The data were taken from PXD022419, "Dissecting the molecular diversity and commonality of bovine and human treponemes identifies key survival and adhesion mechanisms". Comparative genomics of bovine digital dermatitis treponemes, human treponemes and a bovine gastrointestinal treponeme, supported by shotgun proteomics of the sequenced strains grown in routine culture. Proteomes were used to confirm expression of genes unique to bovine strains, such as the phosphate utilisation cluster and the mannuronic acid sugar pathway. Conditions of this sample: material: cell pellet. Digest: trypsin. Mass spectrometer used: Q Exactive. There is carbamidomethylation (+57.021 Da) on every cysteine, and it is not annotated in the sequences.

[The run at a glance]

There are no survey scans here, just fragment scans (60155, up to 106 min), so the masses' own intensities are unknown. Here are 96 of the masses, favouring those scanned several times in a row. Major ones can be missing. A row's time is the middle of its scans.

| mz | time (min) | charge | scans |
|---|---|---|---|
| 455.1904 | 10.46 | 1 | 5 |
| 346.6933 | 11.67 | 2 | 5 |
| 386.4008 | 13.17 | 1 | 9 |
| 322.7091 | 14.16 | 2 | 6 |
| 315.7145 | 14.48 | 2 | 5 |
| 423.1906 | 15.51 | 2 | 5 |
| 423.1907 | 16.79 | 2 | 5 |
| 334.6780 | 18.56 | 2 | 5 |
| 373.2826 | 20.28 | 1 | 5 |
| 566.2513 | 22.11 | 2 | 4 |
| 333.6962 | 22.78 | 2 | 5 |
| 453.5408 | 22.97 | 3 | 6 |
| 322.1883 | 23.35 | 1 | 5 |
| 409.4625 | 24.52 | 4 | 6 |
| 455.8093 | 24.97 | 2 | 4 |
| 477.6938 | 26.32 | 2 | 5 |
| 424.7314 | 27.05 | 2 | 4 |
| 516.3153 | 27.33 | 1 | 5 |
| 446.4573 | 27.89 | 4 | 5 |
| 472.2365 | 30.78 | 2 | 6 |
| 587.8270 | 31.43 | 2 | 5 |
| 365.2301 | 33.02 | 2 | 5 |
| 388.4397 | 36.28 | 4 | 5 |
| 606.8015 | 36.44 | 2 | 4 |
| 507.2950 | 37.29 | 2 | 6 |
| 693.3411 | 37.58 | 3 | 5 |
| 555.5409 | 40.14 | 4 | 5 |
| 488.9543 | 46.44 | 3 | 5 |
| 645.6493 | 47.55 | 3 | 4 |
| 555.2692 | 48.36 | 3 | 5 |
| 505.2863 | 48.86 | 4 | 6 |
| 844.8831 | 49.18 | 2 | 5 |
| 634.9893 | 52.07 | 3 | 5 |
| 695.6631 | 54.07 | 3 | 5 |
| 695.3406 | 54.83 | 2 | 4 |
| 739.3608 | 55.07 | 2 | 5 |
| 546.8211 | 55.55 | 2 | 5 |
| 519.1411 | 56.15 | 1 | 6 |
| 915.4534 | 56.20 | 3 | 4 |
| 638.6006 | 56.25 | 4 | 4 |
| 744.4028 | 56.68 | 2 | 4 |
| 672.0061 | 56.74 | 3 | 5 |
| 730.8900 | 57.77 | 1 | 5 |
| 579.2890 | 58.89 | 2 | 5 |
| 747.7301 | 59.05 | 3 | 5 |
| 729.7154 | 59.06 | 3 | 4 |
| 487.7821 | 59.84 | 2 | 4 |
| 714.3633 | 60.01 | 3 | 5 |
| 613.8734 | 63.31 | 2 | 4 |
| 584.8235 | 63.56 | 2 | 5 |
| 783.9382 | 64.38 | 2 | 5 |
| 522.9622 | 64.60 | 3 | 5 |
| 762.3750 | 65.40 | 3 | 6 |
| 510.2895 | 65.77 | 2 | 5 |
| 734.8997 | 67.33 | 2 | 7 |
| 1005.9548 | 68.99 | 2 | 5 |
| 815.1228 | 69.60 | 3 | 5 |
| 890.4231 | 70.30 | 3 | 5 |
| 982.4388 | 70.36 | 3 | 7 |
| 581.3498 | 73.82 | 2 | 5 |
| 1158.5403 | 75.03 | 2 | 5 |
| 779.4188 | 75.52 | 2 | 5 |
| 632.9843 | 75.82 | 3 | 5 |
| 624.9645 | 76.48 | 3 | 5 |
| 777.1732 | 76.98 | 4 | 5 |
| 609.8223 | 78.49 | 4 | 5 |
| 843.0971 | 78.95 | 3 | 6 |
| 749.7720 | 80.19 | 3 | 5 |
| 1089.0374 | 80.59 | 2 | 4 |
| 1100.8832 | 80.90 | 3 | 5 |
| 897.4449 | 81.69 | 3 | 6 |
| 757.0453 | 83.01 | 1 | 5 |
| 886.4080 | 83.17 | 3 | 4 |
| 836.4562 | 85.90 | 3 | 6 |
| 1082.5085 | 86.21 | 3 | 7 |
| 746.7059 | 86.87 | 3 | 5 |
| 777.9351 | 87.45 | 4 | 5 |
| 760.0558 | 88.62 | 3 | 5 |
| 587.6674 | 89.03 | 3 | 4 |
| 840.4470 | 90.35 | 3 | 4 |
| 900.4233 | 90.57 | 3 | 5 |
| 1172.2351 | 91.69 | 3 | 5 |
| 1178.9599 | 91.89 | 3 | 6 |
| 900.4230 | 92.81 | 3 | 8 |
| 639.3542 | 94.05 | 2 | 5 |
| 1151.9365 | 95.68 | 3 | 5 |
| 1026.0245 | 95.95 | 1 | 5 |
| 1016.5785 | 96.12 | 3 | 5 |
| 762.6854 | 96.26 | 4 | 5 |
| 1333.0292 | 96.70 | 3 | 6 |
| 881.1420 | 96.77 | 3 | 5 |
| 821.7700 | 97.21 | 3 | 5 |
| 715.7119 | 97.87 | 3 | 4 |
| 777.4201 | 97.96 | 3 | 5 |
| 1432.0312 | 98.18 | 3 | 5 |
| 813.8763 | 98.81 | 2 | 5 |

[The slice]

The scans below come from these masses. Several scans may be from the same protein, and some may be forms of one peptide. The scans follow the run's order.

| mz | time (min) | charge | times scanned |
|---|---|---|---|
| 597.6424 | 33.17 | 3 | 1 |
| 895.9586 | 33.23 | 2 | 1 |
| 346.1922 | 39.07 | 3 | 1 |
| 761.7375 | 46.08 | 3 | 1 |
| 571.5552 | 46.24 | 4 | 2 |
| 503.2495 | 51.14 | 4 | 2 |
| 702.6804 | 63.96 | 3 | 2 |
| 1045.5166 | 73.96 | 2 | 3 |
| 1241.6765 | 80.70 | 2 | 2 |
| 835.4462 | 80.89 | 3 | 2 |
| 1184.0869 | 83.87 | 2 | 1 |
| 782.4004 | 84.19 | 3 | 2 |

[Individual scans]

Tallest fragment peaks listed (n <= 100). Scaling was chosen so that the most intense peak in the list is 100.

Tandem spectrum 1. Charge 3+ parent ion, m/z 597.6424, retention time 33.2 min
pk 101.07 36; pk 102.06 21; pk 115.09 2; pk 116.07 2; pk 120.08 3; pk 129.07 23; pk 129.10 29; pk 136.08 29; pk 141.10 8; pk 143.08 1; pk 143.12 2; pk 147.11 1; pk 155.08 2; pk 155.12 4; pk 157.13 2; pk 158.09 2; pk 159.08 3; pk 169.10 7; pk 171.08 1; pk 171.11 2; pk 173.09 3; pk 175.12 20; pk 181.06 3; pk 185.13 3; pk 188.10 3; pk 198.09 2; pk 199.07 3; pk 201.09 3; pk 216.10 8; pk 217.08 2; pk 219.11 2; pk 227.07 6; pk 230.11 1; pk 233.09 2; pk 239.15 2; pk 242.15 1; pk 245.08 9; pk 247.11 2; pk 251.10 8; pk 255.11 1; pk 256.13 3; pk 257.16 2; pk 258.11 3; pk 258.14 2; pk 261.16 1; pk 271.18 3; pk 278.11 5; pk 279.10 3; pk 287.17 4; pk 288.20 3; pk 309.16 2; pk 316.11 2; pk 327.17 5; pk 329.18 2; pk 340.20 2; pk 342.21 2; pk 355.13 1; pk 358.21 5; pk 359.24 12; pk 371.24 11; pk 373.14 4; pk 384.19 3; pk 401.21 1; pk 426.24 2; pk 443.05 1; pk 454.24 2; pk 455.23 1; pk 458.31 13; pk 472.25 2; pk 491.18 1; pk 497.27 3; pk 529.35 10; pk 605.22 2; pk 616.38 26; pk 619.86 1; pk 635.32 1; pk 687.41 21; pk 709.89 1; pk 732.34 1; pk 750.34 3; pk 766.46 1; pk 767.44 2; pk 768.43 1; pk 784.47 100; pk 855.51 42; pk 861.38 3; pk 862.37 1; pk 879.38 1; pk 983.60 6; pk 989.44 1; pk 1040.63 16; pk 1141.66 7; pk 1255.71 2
Best match: GAEDYNTGKAPASAVAIR, secure
Source protein: Peptide ABC transporter substrate-binding protein (FUT82_11305, A0AAE6IUE4, Treponema phagedenis)
Identified fragments: immonium E 102.06, b2 129.07, immonium Y 136.08, int(AP-28) 141.10, int(AV-28) 143.12, int(AI-28) 157.13, y1-17 158.09, int(TG) 159.08, int(AP) 169.10, int(AV) 171.11, int(AE-28) 173.09, y1 175.12, int(AI) 185.13, int(NT-28) 188.10, int(NT-18) 198.09, int(AE) 201.09, int(NT) 216.10, int(ED-28) 217.08, int(ED-18) 227.07, a3 230.11, int(AVA) 242.15, int(ED) 245.08, int(DY-28) 251.10, int(PAS) 256.13, int(GKA) 257.16, b3 258.11, int(SAV) 258.14, y2-17 271.18, int(YN) 278.11, int(DY) 279.10, int(TGK) 287.17, y2 288.20, int(AED) 316.11, int(APAS) 327.17, int(ASAV) 329.18, y3-17 342.21, b4-18 355.13, int(TGKA) 358.21, y3 359.24, b4 373.14, int(NTGK) 401.21, int(PASAV) 426.24, y4 458.31, int(PASAVA) 497.27, y5 529.35, y6 616.38, y7 687.41, y14^2 709.89, y8-18 766.46, y8-17 767.44, y8 784.47, y9 855.51, y10 983.60, b10-18 989.44, y11 1040.63, y12 1141.66, y13 1255.71

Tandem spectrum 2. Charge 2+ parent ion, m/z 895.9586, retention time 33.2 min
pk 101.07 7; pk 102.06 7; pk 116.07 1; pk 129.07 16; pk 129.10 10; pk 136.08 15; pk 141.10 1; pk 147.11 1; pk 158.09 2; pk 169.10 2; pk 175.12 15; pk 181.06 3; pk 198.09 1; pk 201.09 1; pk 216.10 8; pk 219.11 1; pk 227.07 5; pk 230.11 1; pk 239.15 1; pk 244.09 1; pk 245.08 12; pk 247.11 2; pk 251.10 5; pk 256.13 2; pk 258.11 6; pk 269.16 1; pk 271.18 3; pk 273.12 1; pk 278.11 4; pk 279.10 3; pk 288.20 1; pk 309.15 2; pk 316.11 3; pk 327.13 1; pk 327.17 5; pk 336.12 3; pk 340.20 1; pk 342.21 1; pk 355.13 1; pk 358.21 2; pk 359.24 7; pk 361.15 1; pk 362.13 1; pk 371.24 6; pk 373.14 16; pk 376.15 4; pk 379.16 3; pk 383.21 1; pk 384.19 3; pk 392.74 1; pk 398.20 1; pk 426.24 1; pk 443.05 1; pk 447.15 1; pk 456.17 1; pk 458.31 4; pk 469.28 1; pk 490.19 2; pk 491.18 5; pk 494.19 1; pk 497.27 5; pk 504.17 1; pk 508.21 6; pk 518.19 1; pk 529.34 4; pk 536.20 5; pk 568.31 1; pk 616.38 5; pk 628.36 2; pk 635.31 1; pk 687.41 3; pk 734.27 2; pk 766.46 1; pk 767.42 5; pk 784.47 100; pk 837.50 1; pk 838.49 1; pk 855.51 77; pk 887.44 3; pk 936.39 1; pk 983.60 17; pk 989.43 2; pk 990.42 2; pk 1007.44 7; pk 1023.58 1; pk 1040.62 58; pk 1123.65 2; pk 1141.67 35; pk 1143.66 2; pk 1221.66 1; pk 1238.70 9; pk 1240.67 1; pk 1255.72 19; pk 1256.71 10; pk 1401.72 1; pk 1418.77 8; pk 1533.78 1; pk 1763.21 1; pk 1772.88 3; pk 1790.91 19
The same neutral mass as scan 1, in a different charge state and at about the same time. Shared peaks include that scan's y6, y7, y8, y9, y10, y11, y12 and y13.
Best match: GAEDYNTGKAPASAVAIR, secure
Source protein: Peptide ABC transporter substrate-binding protein (FUT82_11305, A0AAE6IUE4, Treponema phagedenis)
Identified fragments: a2 101.07, immonium E 102.06, b2 129.07, immonium Y 136.08, int(AP-28) 141.10, y1-17 158.09, int(AP) 169.10, y1 175.12, int(NT-18) 198.09, int(AE) 201.09, int(NT) 216.10, int(ED-18) 227.07, a3 230.11, int(ED) 245.08, int(DY-28) 251.10, int(PAS) 256.13, b3 258.11, y2-17 271.18, int(NTG) 273.12, int(YN) 278.11, int(DY) 279.10, y2 288.20, int(AED) 316.11, int(APAS) 327.17, y3-17 342.21, b4-18 355.13, int(TGKA) 358.21, y3 359.24, int(YNT-18) 361.15, b4 373.14, int(YNT) 379.16, int(PASAV) 426.24, y4 458.31, int(DYNT) 494.19, int(PASAVA) 497.27, a5 508.21, b5-18 518.19, y5 529.34, b5 536.20, y6 616.38, y13^2 628.36, y7 687.41, b7-17 734.27, y8-18 766.46, y8 784.47, y9-18 837.50, y9 855.51, prec-17^2 887.44, b9 936.39, y10 983.60, b10-18 989.43, b10-17 990.42, b10 1007.44, y11-17 1023.58, y11 1040.62, y12-18 1123.65, y12 1141.67, y13-17 1238.70, y13 1255.72, y14 1418.77, y15 1533.78, prec 1790.91

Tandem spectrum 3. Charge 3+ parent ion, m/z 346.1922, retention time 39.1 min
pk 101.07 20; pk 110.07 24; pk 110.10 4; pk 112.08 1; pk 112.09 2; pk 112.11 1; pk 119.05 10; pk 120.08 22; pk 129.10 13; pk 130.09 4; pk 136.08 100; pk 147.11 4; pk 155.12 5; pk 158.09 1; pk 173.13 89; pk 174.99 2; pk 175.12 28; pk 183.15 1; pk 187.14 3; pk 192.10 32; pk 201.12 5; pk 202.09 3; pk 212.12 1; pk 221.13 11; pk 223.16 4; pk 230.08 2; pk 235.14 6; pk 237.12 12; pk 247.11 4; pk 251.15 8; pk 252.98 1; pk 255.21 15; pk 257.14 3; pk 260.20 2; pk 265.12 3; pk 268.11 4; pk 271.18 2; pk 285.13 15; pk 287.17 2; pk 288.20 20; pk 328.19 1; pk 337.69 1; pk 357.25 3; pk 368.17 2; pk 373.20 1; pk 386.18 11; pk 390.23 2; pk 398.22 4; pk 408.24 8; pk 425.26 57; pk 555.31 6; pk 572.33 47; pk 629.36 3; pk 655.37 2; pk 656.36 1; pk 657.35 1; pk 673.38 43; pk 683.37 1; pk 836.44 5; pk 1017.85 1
Best match: TVYTFHLR, secure
Source protein: Peptide ABC transporter substrate-binding protein (FUT82_11305, A0AAE6IUE4, Treponema phagedenis)
Identified fragments: immonium H 110.07, immonium R-17 112.09, immonium F 120.08, immonium Y 136.08, y1-17 158.09, a2 173.13, y1 175.12, b2 201.12, int(HL-28) 223.16, int(YT-28) 237.12, int(YT-18) 247.11, int(HL) 251.15, int(FH-28) 257.14, int(YT) 265.12, y2-17 271.18, int(FH) 285.13, y2 288.20, y5-18^2 328.19, int(TFH-18) 368.17, int(TFH) 386.18, int(FHL) 398.22, y3-17 408.24, y3 425.26, y4-17 555.31, y4 572.33, y5-18 655.37, y5-17 656.36, y5 673.38, y6 836.44

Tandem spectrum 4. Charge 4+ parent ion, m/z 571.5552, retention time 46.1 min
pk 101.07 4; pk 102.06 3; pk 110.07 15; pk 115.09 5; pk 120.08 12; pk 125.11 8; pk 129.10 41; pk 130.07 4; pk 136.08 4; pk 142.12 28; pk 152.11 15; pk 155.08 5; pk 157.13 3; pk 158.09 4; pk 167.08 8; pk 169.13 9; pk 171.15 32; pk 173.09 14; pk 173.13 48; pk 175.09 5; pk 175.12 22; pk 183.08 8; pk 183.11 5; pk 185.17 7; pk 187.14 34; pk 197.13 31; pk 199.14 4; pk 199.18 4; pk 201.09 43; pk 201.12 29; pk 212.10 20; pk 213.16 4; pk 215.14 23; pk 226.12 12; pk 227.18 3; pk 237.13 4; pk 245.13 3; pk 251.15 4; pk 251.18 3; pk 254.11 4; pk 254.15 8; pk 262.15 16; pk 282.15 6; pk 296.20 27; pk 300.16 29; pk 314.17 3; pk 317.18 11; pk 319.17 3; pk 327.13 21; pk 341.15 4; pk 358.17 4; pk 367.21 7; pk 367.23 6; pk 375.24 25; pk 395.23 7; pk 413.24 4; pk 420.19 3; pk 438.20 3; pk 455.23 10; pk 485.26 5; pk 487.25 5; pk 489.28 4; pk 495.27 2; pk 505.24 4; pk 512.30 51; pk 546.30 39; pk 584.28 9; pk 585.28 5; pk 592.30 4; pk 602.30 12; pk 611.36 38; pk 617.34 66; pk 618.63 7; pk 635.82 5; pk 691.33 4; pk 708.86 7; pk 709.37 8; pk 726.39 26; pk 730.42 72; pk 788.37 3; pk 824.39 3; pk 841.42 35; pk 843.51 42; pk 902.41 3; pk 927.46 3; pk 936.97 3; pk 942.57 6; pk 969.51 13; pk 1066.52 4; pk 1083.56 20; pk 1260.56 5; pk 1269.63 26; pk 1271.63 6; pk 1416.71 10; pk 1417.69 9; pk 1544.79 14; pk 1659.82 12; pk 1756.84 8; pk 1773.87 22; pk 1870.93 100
Best match: LTVVPNDKFWNKDDVHLSR, secure
Source protein: Peptide ABC transporter substrate-binding protein (FUT82_11305, A0AAE6IUE4, Treponema phagedenis)
Identified fragments: immonium H 110.07, immonium F 120.08, y1-17 158.09, int(VV-28) 171.15, int(TV-28) 173.13, y1 175.12, int(TV-18) 183.11, a2 187.14, b2-18 197.13, int(VV) 199.14, int(TV) 201.12, int(PN) 212.10, b2 215.14, int(VH) 237.13, y2-17 245.13, int(HL) 251.15, y2 262.15, b3-18 296.20, int(PND) 327.13, int(NDK) 358.17, y3 375.24, int(PNDK) 455.23, y8^2 485.26, y4-17 495.27, int(NDKF) 505.24, y4 512.30, int(PNDKF) 602.30, y5 611.36, y11^2 708.86, y6-17 709.37, y6 726.39, int(PNDKFW) 788.37, y7-17 824.39, y7 841.42, y15-17^2 927.46, y8 969.51, y9 1083.56, y10 1269.63, y11 1416.71, y12 1544.79, y13 1659.82, y14-17 1756.84, y14 1773.87, y15 1870.93
Another precursor seems to contribute: EAVILAGGLGSR (2+), giving b2 201.09, b3 300.16, y3 319.17, b4 413.24, y5 489.28, y6 546.30, y7 617.34, y8 730.42, y9 843.51

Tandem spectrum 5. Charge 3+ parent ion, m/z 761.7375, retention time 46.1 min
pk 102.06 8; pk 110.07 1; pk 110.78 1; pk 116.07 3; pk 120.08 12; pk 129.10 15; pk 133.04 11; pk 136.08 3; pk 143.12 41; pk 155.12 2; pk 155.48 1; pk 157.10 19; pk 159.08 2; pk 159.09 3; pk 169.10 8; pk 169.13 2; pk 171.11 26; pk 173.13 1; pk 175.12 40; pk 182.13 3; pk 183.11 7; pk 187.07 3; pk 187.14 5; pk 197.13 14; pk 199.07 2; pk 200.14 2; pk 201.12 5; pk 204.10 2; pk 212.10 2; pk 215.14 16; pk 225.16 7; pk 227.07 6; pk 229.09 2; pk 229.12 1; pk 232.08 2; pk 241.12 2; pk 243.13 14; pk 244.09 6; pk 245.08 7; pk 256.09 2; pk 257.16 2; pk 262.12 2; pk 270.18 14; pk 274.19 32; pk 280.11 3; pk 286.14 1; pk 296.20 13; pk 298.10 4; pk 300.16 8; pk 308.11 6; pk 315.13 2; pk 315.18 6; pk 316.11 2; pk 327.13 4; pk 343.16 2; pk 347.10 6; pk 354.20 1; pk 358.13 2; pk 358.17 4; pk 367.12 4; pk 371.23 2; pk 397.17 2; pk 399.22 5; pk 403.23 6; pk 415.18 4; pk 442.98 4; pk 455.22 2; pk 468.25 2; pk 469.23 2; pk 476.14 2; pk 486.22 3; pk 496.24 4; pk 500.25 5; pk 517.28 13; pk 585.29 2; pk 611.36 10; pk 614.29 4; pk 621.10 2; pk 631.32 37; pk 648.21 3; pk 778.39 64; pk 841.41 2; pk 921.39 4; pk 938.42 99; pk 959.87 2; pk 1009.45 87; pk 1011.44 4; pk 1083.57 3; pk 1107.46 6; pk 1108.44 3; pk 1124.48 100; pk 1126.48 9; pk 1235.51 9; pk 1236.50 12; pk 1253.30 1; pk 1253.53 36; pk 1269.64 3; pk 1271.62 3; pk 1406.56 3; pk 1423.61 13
The same neutral mass as scan 4, at another charge and at about the same time. Recurring here: that scan's b2, y1, y5, y9 and y10.
Best match: LTVVPNDKFWNKDDVHLSR, probable
Source protein: Peptide ABC transporter substrate-binding protein (FUT82_11305, A0AAE6IUE4, Treponema phagedenis)
Identified fragments: immonium H 110.07, immonium F 120.08, immonium W 159.09, y1 175.12, a2 187.14, b2-18 197.13, b2 215.14, b3-18 296.20, y5 611.36, y9 1083.57, y10 1269.64
Another precursor seems to contribute: VGLEDACFNNEVR (2+), giving b2 157.10, b3 270.18, y2 274.19, b4 399.22, y3 403.23, y4 517.28, b6 585.29, y5 631.32, y6 778.39, y7 938.42, y8 1009.45, y9 1124.48, y10 1253.53

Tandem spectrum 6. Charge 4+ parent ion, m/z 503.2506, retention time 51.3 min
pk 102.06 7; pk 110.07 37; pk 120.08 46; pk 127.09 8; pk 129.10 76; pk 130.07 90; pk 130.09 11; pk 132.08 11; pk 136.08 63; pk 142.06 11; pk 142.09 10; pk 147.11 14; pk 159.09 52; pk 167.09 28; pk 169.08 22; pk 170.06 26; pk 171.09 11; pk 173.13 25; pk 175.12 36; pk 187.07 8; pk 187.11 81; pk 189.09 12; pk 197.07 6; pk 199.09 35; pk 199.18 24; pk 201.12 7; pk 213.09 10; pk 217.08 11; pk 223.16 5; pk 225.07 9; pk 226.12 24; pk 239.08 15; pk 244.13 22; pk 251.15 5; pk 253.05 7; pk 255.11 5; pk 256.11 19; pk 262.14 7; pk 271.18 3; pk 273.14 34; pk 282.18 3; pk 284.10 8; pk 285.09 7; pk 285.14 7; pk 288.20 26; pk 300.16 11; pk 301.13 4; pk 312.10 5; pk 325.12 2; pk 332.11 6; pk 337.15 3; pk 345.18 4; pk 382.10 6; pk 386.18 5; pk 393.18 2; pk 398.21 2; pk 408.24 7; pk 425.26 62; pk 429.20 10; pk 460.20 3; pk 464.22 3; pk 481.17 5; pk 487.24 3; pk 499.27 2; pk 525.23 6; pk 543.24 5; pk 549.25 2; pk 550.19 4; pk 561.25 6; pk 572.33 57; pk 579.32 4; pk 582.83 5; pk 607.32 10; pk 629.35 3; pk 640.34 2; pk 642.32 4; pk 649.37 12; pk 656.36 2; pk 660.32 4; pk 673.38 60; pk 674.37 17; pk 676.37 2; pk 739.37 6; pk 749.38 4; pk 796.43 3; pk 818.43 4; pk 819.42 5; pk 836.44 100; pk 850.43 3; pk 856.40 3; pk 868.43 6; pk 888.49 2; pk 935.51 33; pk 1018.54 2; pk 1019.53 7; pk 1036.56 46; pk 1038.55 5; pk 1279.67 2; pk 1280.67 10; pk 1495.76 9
Against scan 3, this peptide measures about 973.42 Da heavier. Recurring here: scan 3's y1, y2, y3, y4, y5 and y6.
Best match: NWDVSEDKTVYTFHLR, secure
Source protein: Peptide ABC transporter substrate-binding protein (FUT82_11305, A0AAE6IUE4, Treponema phagedenis)
Identified fragments: immonium E 102.06, immonium H 110.07, immonium F 120.08, immonium Y 136.08, immonium W 159.09, int(TV-28) 173.13, y1 175.12, int(VS) 187.11, int(SE-28) 189.09, int(TV) 201.12, int(SE) 217.08, int(HL-28) 223.16, int(DK) 244.13, int(HL) 251.15, y2-17 271.18, a2 273.14, b2-17 284.10, int(FH) 285.14, y2 288.20, b2 301.13, int(SED) 332.11, int(DKT) 345.18, int(TFH) 386.18, y3-17 408.24, y3 425.26, int(SEDK) 460.20, int(TFHL) 499.27, int(YTFH) 549.25, y4 572.33, y9^2 582.83, y10^2 640.34, y5-17 656.36, y5 673.38, y6-18 818.43, y6-17 819.42, y6 836.44, y7 935.51, y8-18 1018.54, y8-17 1019.53, y8 1036.56, y12 1495.76

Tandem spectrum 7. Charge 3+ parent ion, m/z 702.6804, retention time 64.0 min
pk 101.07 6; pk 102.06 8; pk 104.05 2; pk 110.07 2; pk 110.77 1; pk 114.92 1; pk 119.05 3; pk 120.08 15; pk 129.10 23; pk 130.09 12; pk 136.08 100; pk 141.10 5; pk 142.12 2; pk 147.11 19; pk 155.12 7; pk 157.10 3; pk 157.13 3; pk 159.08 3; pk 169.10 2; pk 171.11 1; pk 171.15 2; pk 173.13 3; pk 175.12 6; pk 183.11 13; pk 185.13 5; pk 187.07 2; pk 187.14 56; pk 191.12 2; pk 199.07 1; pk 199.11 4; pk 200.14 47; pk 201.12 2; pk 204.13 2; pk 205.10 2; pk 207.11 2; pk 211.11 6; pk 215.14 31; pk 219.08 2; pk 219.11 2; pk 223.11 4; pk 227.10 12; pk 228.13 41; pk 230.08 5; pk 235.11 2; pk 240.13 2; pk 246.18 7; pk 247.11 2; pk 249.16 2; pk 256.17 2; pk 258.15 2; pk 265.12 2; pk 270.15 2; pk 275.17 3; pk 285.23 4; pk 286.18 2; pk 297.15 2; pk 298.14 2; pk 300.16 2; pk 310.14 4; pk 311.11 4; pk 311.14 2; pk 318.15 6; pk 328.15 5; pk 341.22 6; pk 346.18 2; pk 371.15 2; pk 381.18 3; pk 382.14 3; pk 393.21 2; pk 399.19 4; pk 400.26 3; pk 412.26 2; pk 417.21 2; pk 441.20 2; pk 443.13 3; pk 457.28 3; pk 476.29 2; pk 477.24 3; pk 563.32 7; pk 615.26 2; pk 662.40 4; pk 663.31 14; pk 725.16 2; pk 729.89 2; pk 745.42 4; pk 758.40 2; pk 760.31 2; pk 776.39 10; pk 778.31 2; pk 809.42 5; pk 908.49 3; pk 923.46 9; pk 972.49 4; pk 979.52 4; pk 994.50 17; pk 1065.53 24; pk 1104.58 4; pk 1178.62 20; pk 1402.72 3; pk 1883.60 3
Best match: TLAPETASEYAYM(ox)VSMVVK, secure
Source protein: Peptide ABC transporter substrate-binding protein (FUT82_11305, A0AAE6IUE4, Treponema phagedenis)
Identified fragments: immonium E 102.06, immonium M 104.05, y1-18 129.10, y1-17 130.09, immonium Y 136.08, y1 147.11, y3^2 173.13, a2 187.14, b2 215.14, y2 246.18, b3 286.18, int(APE) 298.14, int(PET-18) 310.14, int(VSM) 318.15, int(PET) 328.15, int(AYM(ox)) 382.14, int(APET) 399.19, int(VSMV) 417.21, y4 476.29, y5 563.32, int(PETASE) 615.26, y6 662.40, y7-64 745.42, y7 809.42, y8-64 908.49, y8 972.49

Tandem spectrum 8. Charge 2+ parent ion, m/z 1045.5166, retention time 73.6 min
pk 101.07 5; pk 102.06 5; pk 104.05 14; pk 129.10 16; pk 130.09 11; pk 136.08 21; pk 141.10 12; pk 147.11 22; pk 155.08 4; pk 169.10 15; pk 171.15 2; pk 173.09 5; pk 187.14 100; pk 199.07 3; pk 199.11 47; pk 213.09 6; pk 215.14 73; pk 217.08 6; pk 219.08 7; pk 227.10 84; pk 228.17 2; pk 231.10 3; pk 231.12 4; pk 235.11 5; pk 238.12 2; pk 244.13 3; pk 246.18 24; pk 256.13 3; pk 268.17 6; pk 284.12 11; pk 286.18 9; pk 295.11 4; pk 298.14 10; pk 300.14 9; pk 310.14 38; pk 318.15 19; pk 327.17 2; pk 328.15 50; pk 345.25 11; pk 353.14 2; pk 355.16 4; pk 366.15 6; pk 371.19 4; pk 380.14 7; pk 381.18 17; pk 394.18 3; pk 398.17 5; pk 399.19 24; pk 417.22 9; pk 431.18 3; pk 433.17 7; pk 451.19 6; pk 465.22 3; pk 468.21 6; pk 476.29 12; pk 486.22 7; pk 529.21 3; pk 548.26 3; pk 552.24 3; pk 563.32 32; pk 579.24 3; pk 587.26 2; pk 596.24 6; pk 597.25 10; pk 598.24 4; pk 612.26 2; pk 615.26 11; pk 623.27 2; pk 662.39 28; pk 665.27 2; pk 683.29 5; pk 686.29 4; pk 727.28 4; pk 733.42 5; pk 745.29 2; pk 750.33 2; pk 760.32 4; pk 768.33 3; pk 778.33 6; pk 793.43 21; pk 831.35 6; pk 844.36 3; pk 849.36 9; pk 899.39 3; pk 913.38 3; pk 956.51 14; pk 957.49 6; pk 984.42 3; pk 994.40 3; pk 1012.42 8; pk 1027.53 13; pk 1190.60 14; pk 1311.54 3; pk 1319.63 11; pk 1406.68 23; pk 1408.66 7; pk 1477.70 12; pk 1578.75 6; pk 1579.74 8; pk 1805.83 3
Relative to scan 7, this peptide measures about 16.00 Da lighter. The peaks in common include that scan's b2, b3, y1, y2, y4, y5 and y6. Shifted by that mass: scan 7's y8 to 956.51.
Best match: TLAPETASEYAYMVSMVVK, secure
Source protein: Peptide ABC transporter substrate-binding protein (FUT82_11305, A0AAE6IUE4, Treponema phagedenis)
Identified fragments: immonium E 102.06, immonium M 104.05, y1-18 129.10, y1-17 130.09, immonium Y 136.08, int(AP-28) 141.10, y1 147.11, int(TA-18) 155.08, int(AP) 169.10, int(TA) 173.09, a2 187.14, int(SE-18) 199.07, int(PE-28) 199.11, int(ET-18) 213.09, b2 215.14, int(SE) 217.08, int(SM) 219.08, int(PE) 227.10, y2-18 228.17, int(ET) 231.10, int(MV) 231.12, int(YA) 235.11, y2 246.18, b3-18 268.17, b3 286.18, int(YM) 295.11, int(APE) 298.14, int(PET-18) 310.14, int(MVS) 318.15, int(PET) 328.15, y3 345.25, int(AYM) 366.15, int(SEY) 380.14, int(YMV) 394.18, int(YAY) 398.17, int(APET) 399.19, int(VSMV) 417.22, int(ASEY) 451.19, int(AYMV) 465.22, y4 476.29, int(PETAS) 486.22, int(YAYM) 529.21, y5 563.32, int(PETASE) 615.26, y6 662.39, y7 793.43, y8 956.51, y9 1027.53, y10 1190.60, y11 1319.63, y12 1406.68, y13 1477.70, y14 1578.75, y14 iso1 1579.74

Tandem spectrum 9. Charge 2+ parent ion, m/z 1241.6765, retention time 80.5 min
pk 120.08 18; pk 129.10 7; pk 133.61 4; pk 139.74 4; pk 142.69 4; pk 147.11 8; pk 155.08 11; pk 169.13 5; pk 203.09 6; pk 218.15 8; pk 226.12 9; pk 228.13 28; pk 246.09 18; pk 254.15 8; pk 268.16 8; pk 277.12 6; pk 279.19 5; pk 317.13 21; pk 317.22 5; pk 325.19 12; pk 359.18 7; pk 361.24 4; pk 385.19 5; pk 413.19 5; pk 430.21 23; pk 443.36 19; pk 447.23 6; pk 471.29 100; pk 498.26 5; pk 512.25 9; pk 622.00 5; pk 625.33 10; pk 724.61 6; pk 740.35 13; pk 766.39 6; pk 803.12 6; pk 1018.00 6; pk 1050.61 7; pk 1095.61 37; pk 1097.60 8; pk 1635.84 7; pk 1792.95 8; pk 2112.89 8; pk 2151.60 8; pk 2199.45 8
Best match: INMALFEGLVAIDPQTGGAIPGVAK, probable
Source protein: Peptide ABC transporter substrate-binding protein (FUT82_11305, A0AAE6IUE4, Treponema phagedenis)
Identified fragments: immonium F 120.08, y1-18 129.10, y1 147.11, int(PG) 155.08, int(MA) 203.09, y2 218.15, int(PQ) 226.12, b2 228.13, int(NM) 246.09, int(PGV) 254.15, int(IPG) 268.16, int(FE) 277.12, int(NMA) 317.13, y3 317.22, int(PGVA) 325.19, b3 359.18, b4-17 413.19, b4 430.21, y5 471.29, int(PQTGGA) 512.25, y12 1095.61, y19 1792.95

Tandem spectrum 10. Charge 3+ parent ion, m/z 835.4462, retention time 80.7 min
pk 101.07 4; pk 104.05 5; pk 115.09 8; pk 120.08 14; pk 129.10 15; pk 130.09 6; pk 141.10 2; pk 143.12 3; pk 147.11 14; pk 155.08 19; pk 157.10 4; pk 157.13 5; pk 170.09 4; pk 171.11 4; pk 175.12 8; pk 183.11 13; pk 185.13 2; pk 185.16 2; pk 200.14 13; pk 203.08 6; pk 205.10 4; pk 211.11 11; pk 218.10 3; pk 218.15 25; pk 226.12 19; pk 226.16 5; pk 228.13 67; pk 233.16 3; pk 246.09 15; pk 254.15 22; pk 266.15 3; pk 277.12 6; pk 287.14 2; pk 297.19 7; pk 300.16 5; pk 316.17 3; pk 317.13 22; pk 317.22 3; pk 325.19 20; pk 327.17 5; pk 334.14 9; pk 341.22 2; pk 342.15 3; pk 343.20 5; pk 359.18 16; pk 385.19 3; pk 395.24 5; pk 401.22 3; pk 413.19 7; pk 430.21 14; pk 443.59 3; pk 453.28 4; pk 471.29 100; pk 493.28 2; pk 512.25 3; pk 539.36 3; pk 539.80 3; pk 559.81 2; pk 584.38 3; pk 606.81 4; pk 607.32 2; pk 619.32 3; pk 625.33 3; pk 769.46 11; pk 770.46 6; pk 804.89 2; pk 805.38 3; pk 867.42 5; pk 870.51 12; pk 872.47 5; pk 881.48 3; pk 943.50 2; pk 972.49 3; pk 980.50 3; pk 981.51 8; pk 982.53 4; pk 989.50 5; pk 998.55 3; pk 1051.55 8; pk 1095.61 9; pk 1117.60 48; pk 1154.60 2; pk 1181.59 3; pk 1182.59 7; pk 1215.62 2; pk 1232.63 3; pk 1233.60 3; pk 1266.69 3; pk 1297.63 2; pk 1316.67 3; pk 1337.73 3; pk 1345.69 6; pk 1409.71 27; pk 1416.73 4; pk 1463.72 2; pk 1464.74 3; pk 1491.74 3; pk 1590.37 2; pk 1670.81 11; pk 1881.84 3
Compared with scan 9, the neutral mass is about 21.98 Da heavier. Recurring here: that scan's b2, b3, b4, y1, y2, y3, y5 and y12.
Best match: INMALFEGLVAIDPQTGGAIPGVAK and a sodium ion in place of a proton (+21.982 Da), position not fixed by the fragments, probable
Source protein: Peptide ABC transporter substrate-binding protein (FUT82_11305, A0AAE6IUE4, Treponema phagedenis)
Identified fragments: immonium Q 101.07, immonium M 104.05, immonium F 120.08, y1-18 129.10, y1-17 130.09, int(GL-28) 143.12, y1 147.11, int(PG) 155.08, int(GV) 157.10, int(AL-28) 157.13, int(GL) 171.11, int(AL) 185.13, a2 200.14, int(MA) 203.08, b2-17 211.11, int(NM-28) 218.10, y2 218.15, int(PQ) 226.12, b2 228.13, int(NM) 246.09, int(PGV) 254.15, int(FE) 277.12, int(QTG) 287.14, int(EGL) 300.16, int(MAL) 316.17, int(NMA) 317.13, y3 317.22, int(PGVA) 325.19, int(PQT) 327.17, int(FEG) 334.14, int(GLVA) 341.22, b3-17 342.15, b3 359.18, b4-17 413.19, b4 430.21, y5 471.29, int(PQTGGA) 512.25, y12-17^2 539.80, y6 584.38, y9 769.46, y10 870.51, b9-17 972.49, y20^2 981.51, b9 989.50, y11 998.55, y12 1095.61, y13 1232.63, y14 1345.69, b13 1409.71, y15 1416.73

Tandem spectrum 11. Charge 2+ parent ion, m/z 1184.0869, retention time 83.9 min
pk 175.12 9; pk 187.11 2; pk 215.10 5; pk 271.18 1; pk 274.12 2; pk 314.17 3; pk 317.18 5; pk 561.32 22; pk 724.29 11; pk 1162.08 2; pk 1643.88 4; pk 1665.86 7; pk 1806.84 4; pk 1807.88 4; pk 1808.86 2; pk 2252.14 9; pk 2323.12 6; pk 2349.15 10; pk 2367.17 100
Best match: DVVWSDGTPITAQTVVDSWLR and a sodium ion in place of a proton (+21.982 Da), position not fixed by the fragments, uncertain
Source protein: Peptide ABC transporter substrate-binding protein (FUT82_11305, A0AAE6IUE4, Treponema phagedenis), if the peptide is right
Identified fragments: y1 175.12, a2 187.11, b2 215.10, y2-17 271.18, b3 314.17, y4 561.32, b6 724.29, y15 1643.88, y20 2252.14, prec 2367.17

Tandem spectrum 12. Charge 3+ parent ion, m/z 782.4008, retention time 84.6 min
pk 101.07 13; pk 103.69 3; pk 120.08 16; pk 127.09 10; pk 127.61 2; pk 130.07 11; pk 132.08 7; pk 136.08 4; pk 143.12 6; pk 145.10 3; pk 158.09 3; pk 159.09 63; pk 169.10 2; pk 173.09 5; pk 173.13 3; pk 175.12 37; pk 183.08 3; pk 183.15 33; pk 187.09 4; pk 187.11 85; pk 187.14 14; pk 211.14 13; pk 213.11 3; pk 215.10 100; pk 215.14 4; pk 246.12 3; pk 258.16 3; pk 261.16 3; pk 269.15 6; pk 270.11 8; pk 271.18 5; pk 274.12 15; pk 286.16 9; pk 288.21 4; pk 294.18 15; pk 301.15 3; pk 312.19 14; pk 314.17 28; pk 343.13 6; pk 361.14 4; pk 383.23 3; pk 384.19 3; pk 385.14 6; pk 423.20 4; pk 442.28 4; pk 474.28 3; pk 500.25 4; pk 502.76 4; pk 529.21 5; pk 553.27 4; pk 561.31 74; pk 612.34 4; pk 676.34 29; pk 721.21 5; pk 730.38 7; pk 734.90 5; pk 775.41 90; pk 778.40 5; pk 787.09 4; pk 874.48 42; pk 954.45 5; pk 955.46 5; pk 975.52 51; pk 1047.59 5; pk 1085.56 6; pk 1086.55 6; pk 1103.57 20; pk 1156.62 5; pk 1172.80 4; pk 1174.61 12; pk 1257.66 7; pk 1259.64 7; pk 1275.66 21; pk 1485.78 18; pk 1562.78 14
Best match: DVVWSDGTPITAQTVVDSWLR, secure
Source protein: Peptide ABC transporter substrate-binding protein (FUT82_11305, A0AAE6IUE4, Treponema phagedenis)
Identified fragments: immonium Q 101.07, int(TA-28) 145.10, y1-17 158.09, immonium W 159.09, int(TA) 173.09, y1 175.12, int(PI-28) 183.15, a2 187.11, int(IT-28) 187.14, int(PI) 211.14, b2 215.10, int(IT) 215.14, int(WS-28) 246.12, int(VW-28) 258.16, y2-17 271.18, int(WS) 274.12, int(VW) 286.16, y2 288.21, int(TPI-18) 294.18, int(TAQ) 301.15, int(TPI) 312.19, b3 314.17, int(SDGT) 361.14, int(PITA) 383.23, y3 474.28, b4 500.25, y4 561.31, y5 676.34, y13-17^2 734.90, y6 775.41, y7 874.48, y8 975.52, y9-18 1085.56, y9-17 1086.55, y9 1103.57, y10-18 1156.62, y10 1174.61, y11-18 1257.66, y11 1275.66

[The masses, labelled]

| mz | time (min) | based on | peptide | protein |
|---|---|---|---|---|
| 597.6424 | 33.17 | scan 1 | GAEDYNTGKAPASAVAIR | Peptide ABC transporter substrate-binding protein (A0AAE6IUE4) |
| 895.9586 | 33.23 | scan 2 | GAEDYNTGKAPASAVAIR | Peptide ABC transporter substrate-binding protein (A0AAE6IUE4) |
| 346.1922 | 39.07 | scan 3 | TVYTFHLR | Peptide ABC transporter substrate-binding protein (A0AAE6IUE4) |
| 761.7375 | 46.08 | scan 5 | LTVVPNDKFWNKDDVHLSR | Peptide ABC transporter substrate-binding protein (A0AAE6IUE4) |
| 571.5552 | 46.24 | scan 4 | LTVVPNDKFWNKDDVHLSR | Peptide ABC transporter substrate-binding protein (A0AAE6IUE4) |
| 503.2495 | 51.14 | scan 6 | NWDVSEDKTVYTFHLR | Peptide ABC transporter substrate-binding protein (A0AAE6IUE4) |
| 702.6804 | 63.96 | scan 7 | TLAPETASEYAYM(ox)VSMVVK | Peptide ABC transporter substrate-binding protein (A0AAE6IUE4) |
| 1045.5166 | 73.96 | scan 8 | TLAPETASEYAYMVSMVVK | Peptide ABC transporter substrate-binding protein (A0AAE6IUE4) |
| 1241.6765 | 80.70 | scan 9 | INMALFEGLVAIDPQTGGAIPGVAK | Peptide ABC transporter substrate-binding protein (A0AAE6IUE4) |
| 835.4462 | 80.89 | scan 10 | INMALFEGLVAIDPQTGGAIPGVAK + a sodium ion in place of a proton (+21.982 Da) (site open) | Peptide ABC transporter substrate-binding protein (A0AAE6IUE4) |
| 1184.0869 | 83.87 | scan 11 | DVVWSDGTPITAQTVVDSWLR with a sodium ion in place of a proton (+21.982 Da) (unlocalised) (only a guess) | Peptide ABC transporter substrate-binding protein (A0AAE6IUE4), if the peptide is right |
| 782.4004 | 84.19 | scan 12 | DVVWSDGTPITAQTVVDSWLR | Peptide ABC transporter substrate-binding protein (A0AAE6IUE4) |

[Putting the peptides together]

- Scans 1, 2, 3, 4, 5, 6, 7, 8, 9, 10 and 12: 7 peptides of Peptide ABC transporter substrate-binding protein (FUT82_11305, A0AAE6IUE4, Treponema phagedenis). These scans cover residues 61-159 and 224-242 of its 529 residues. Scan 11 may belong here too.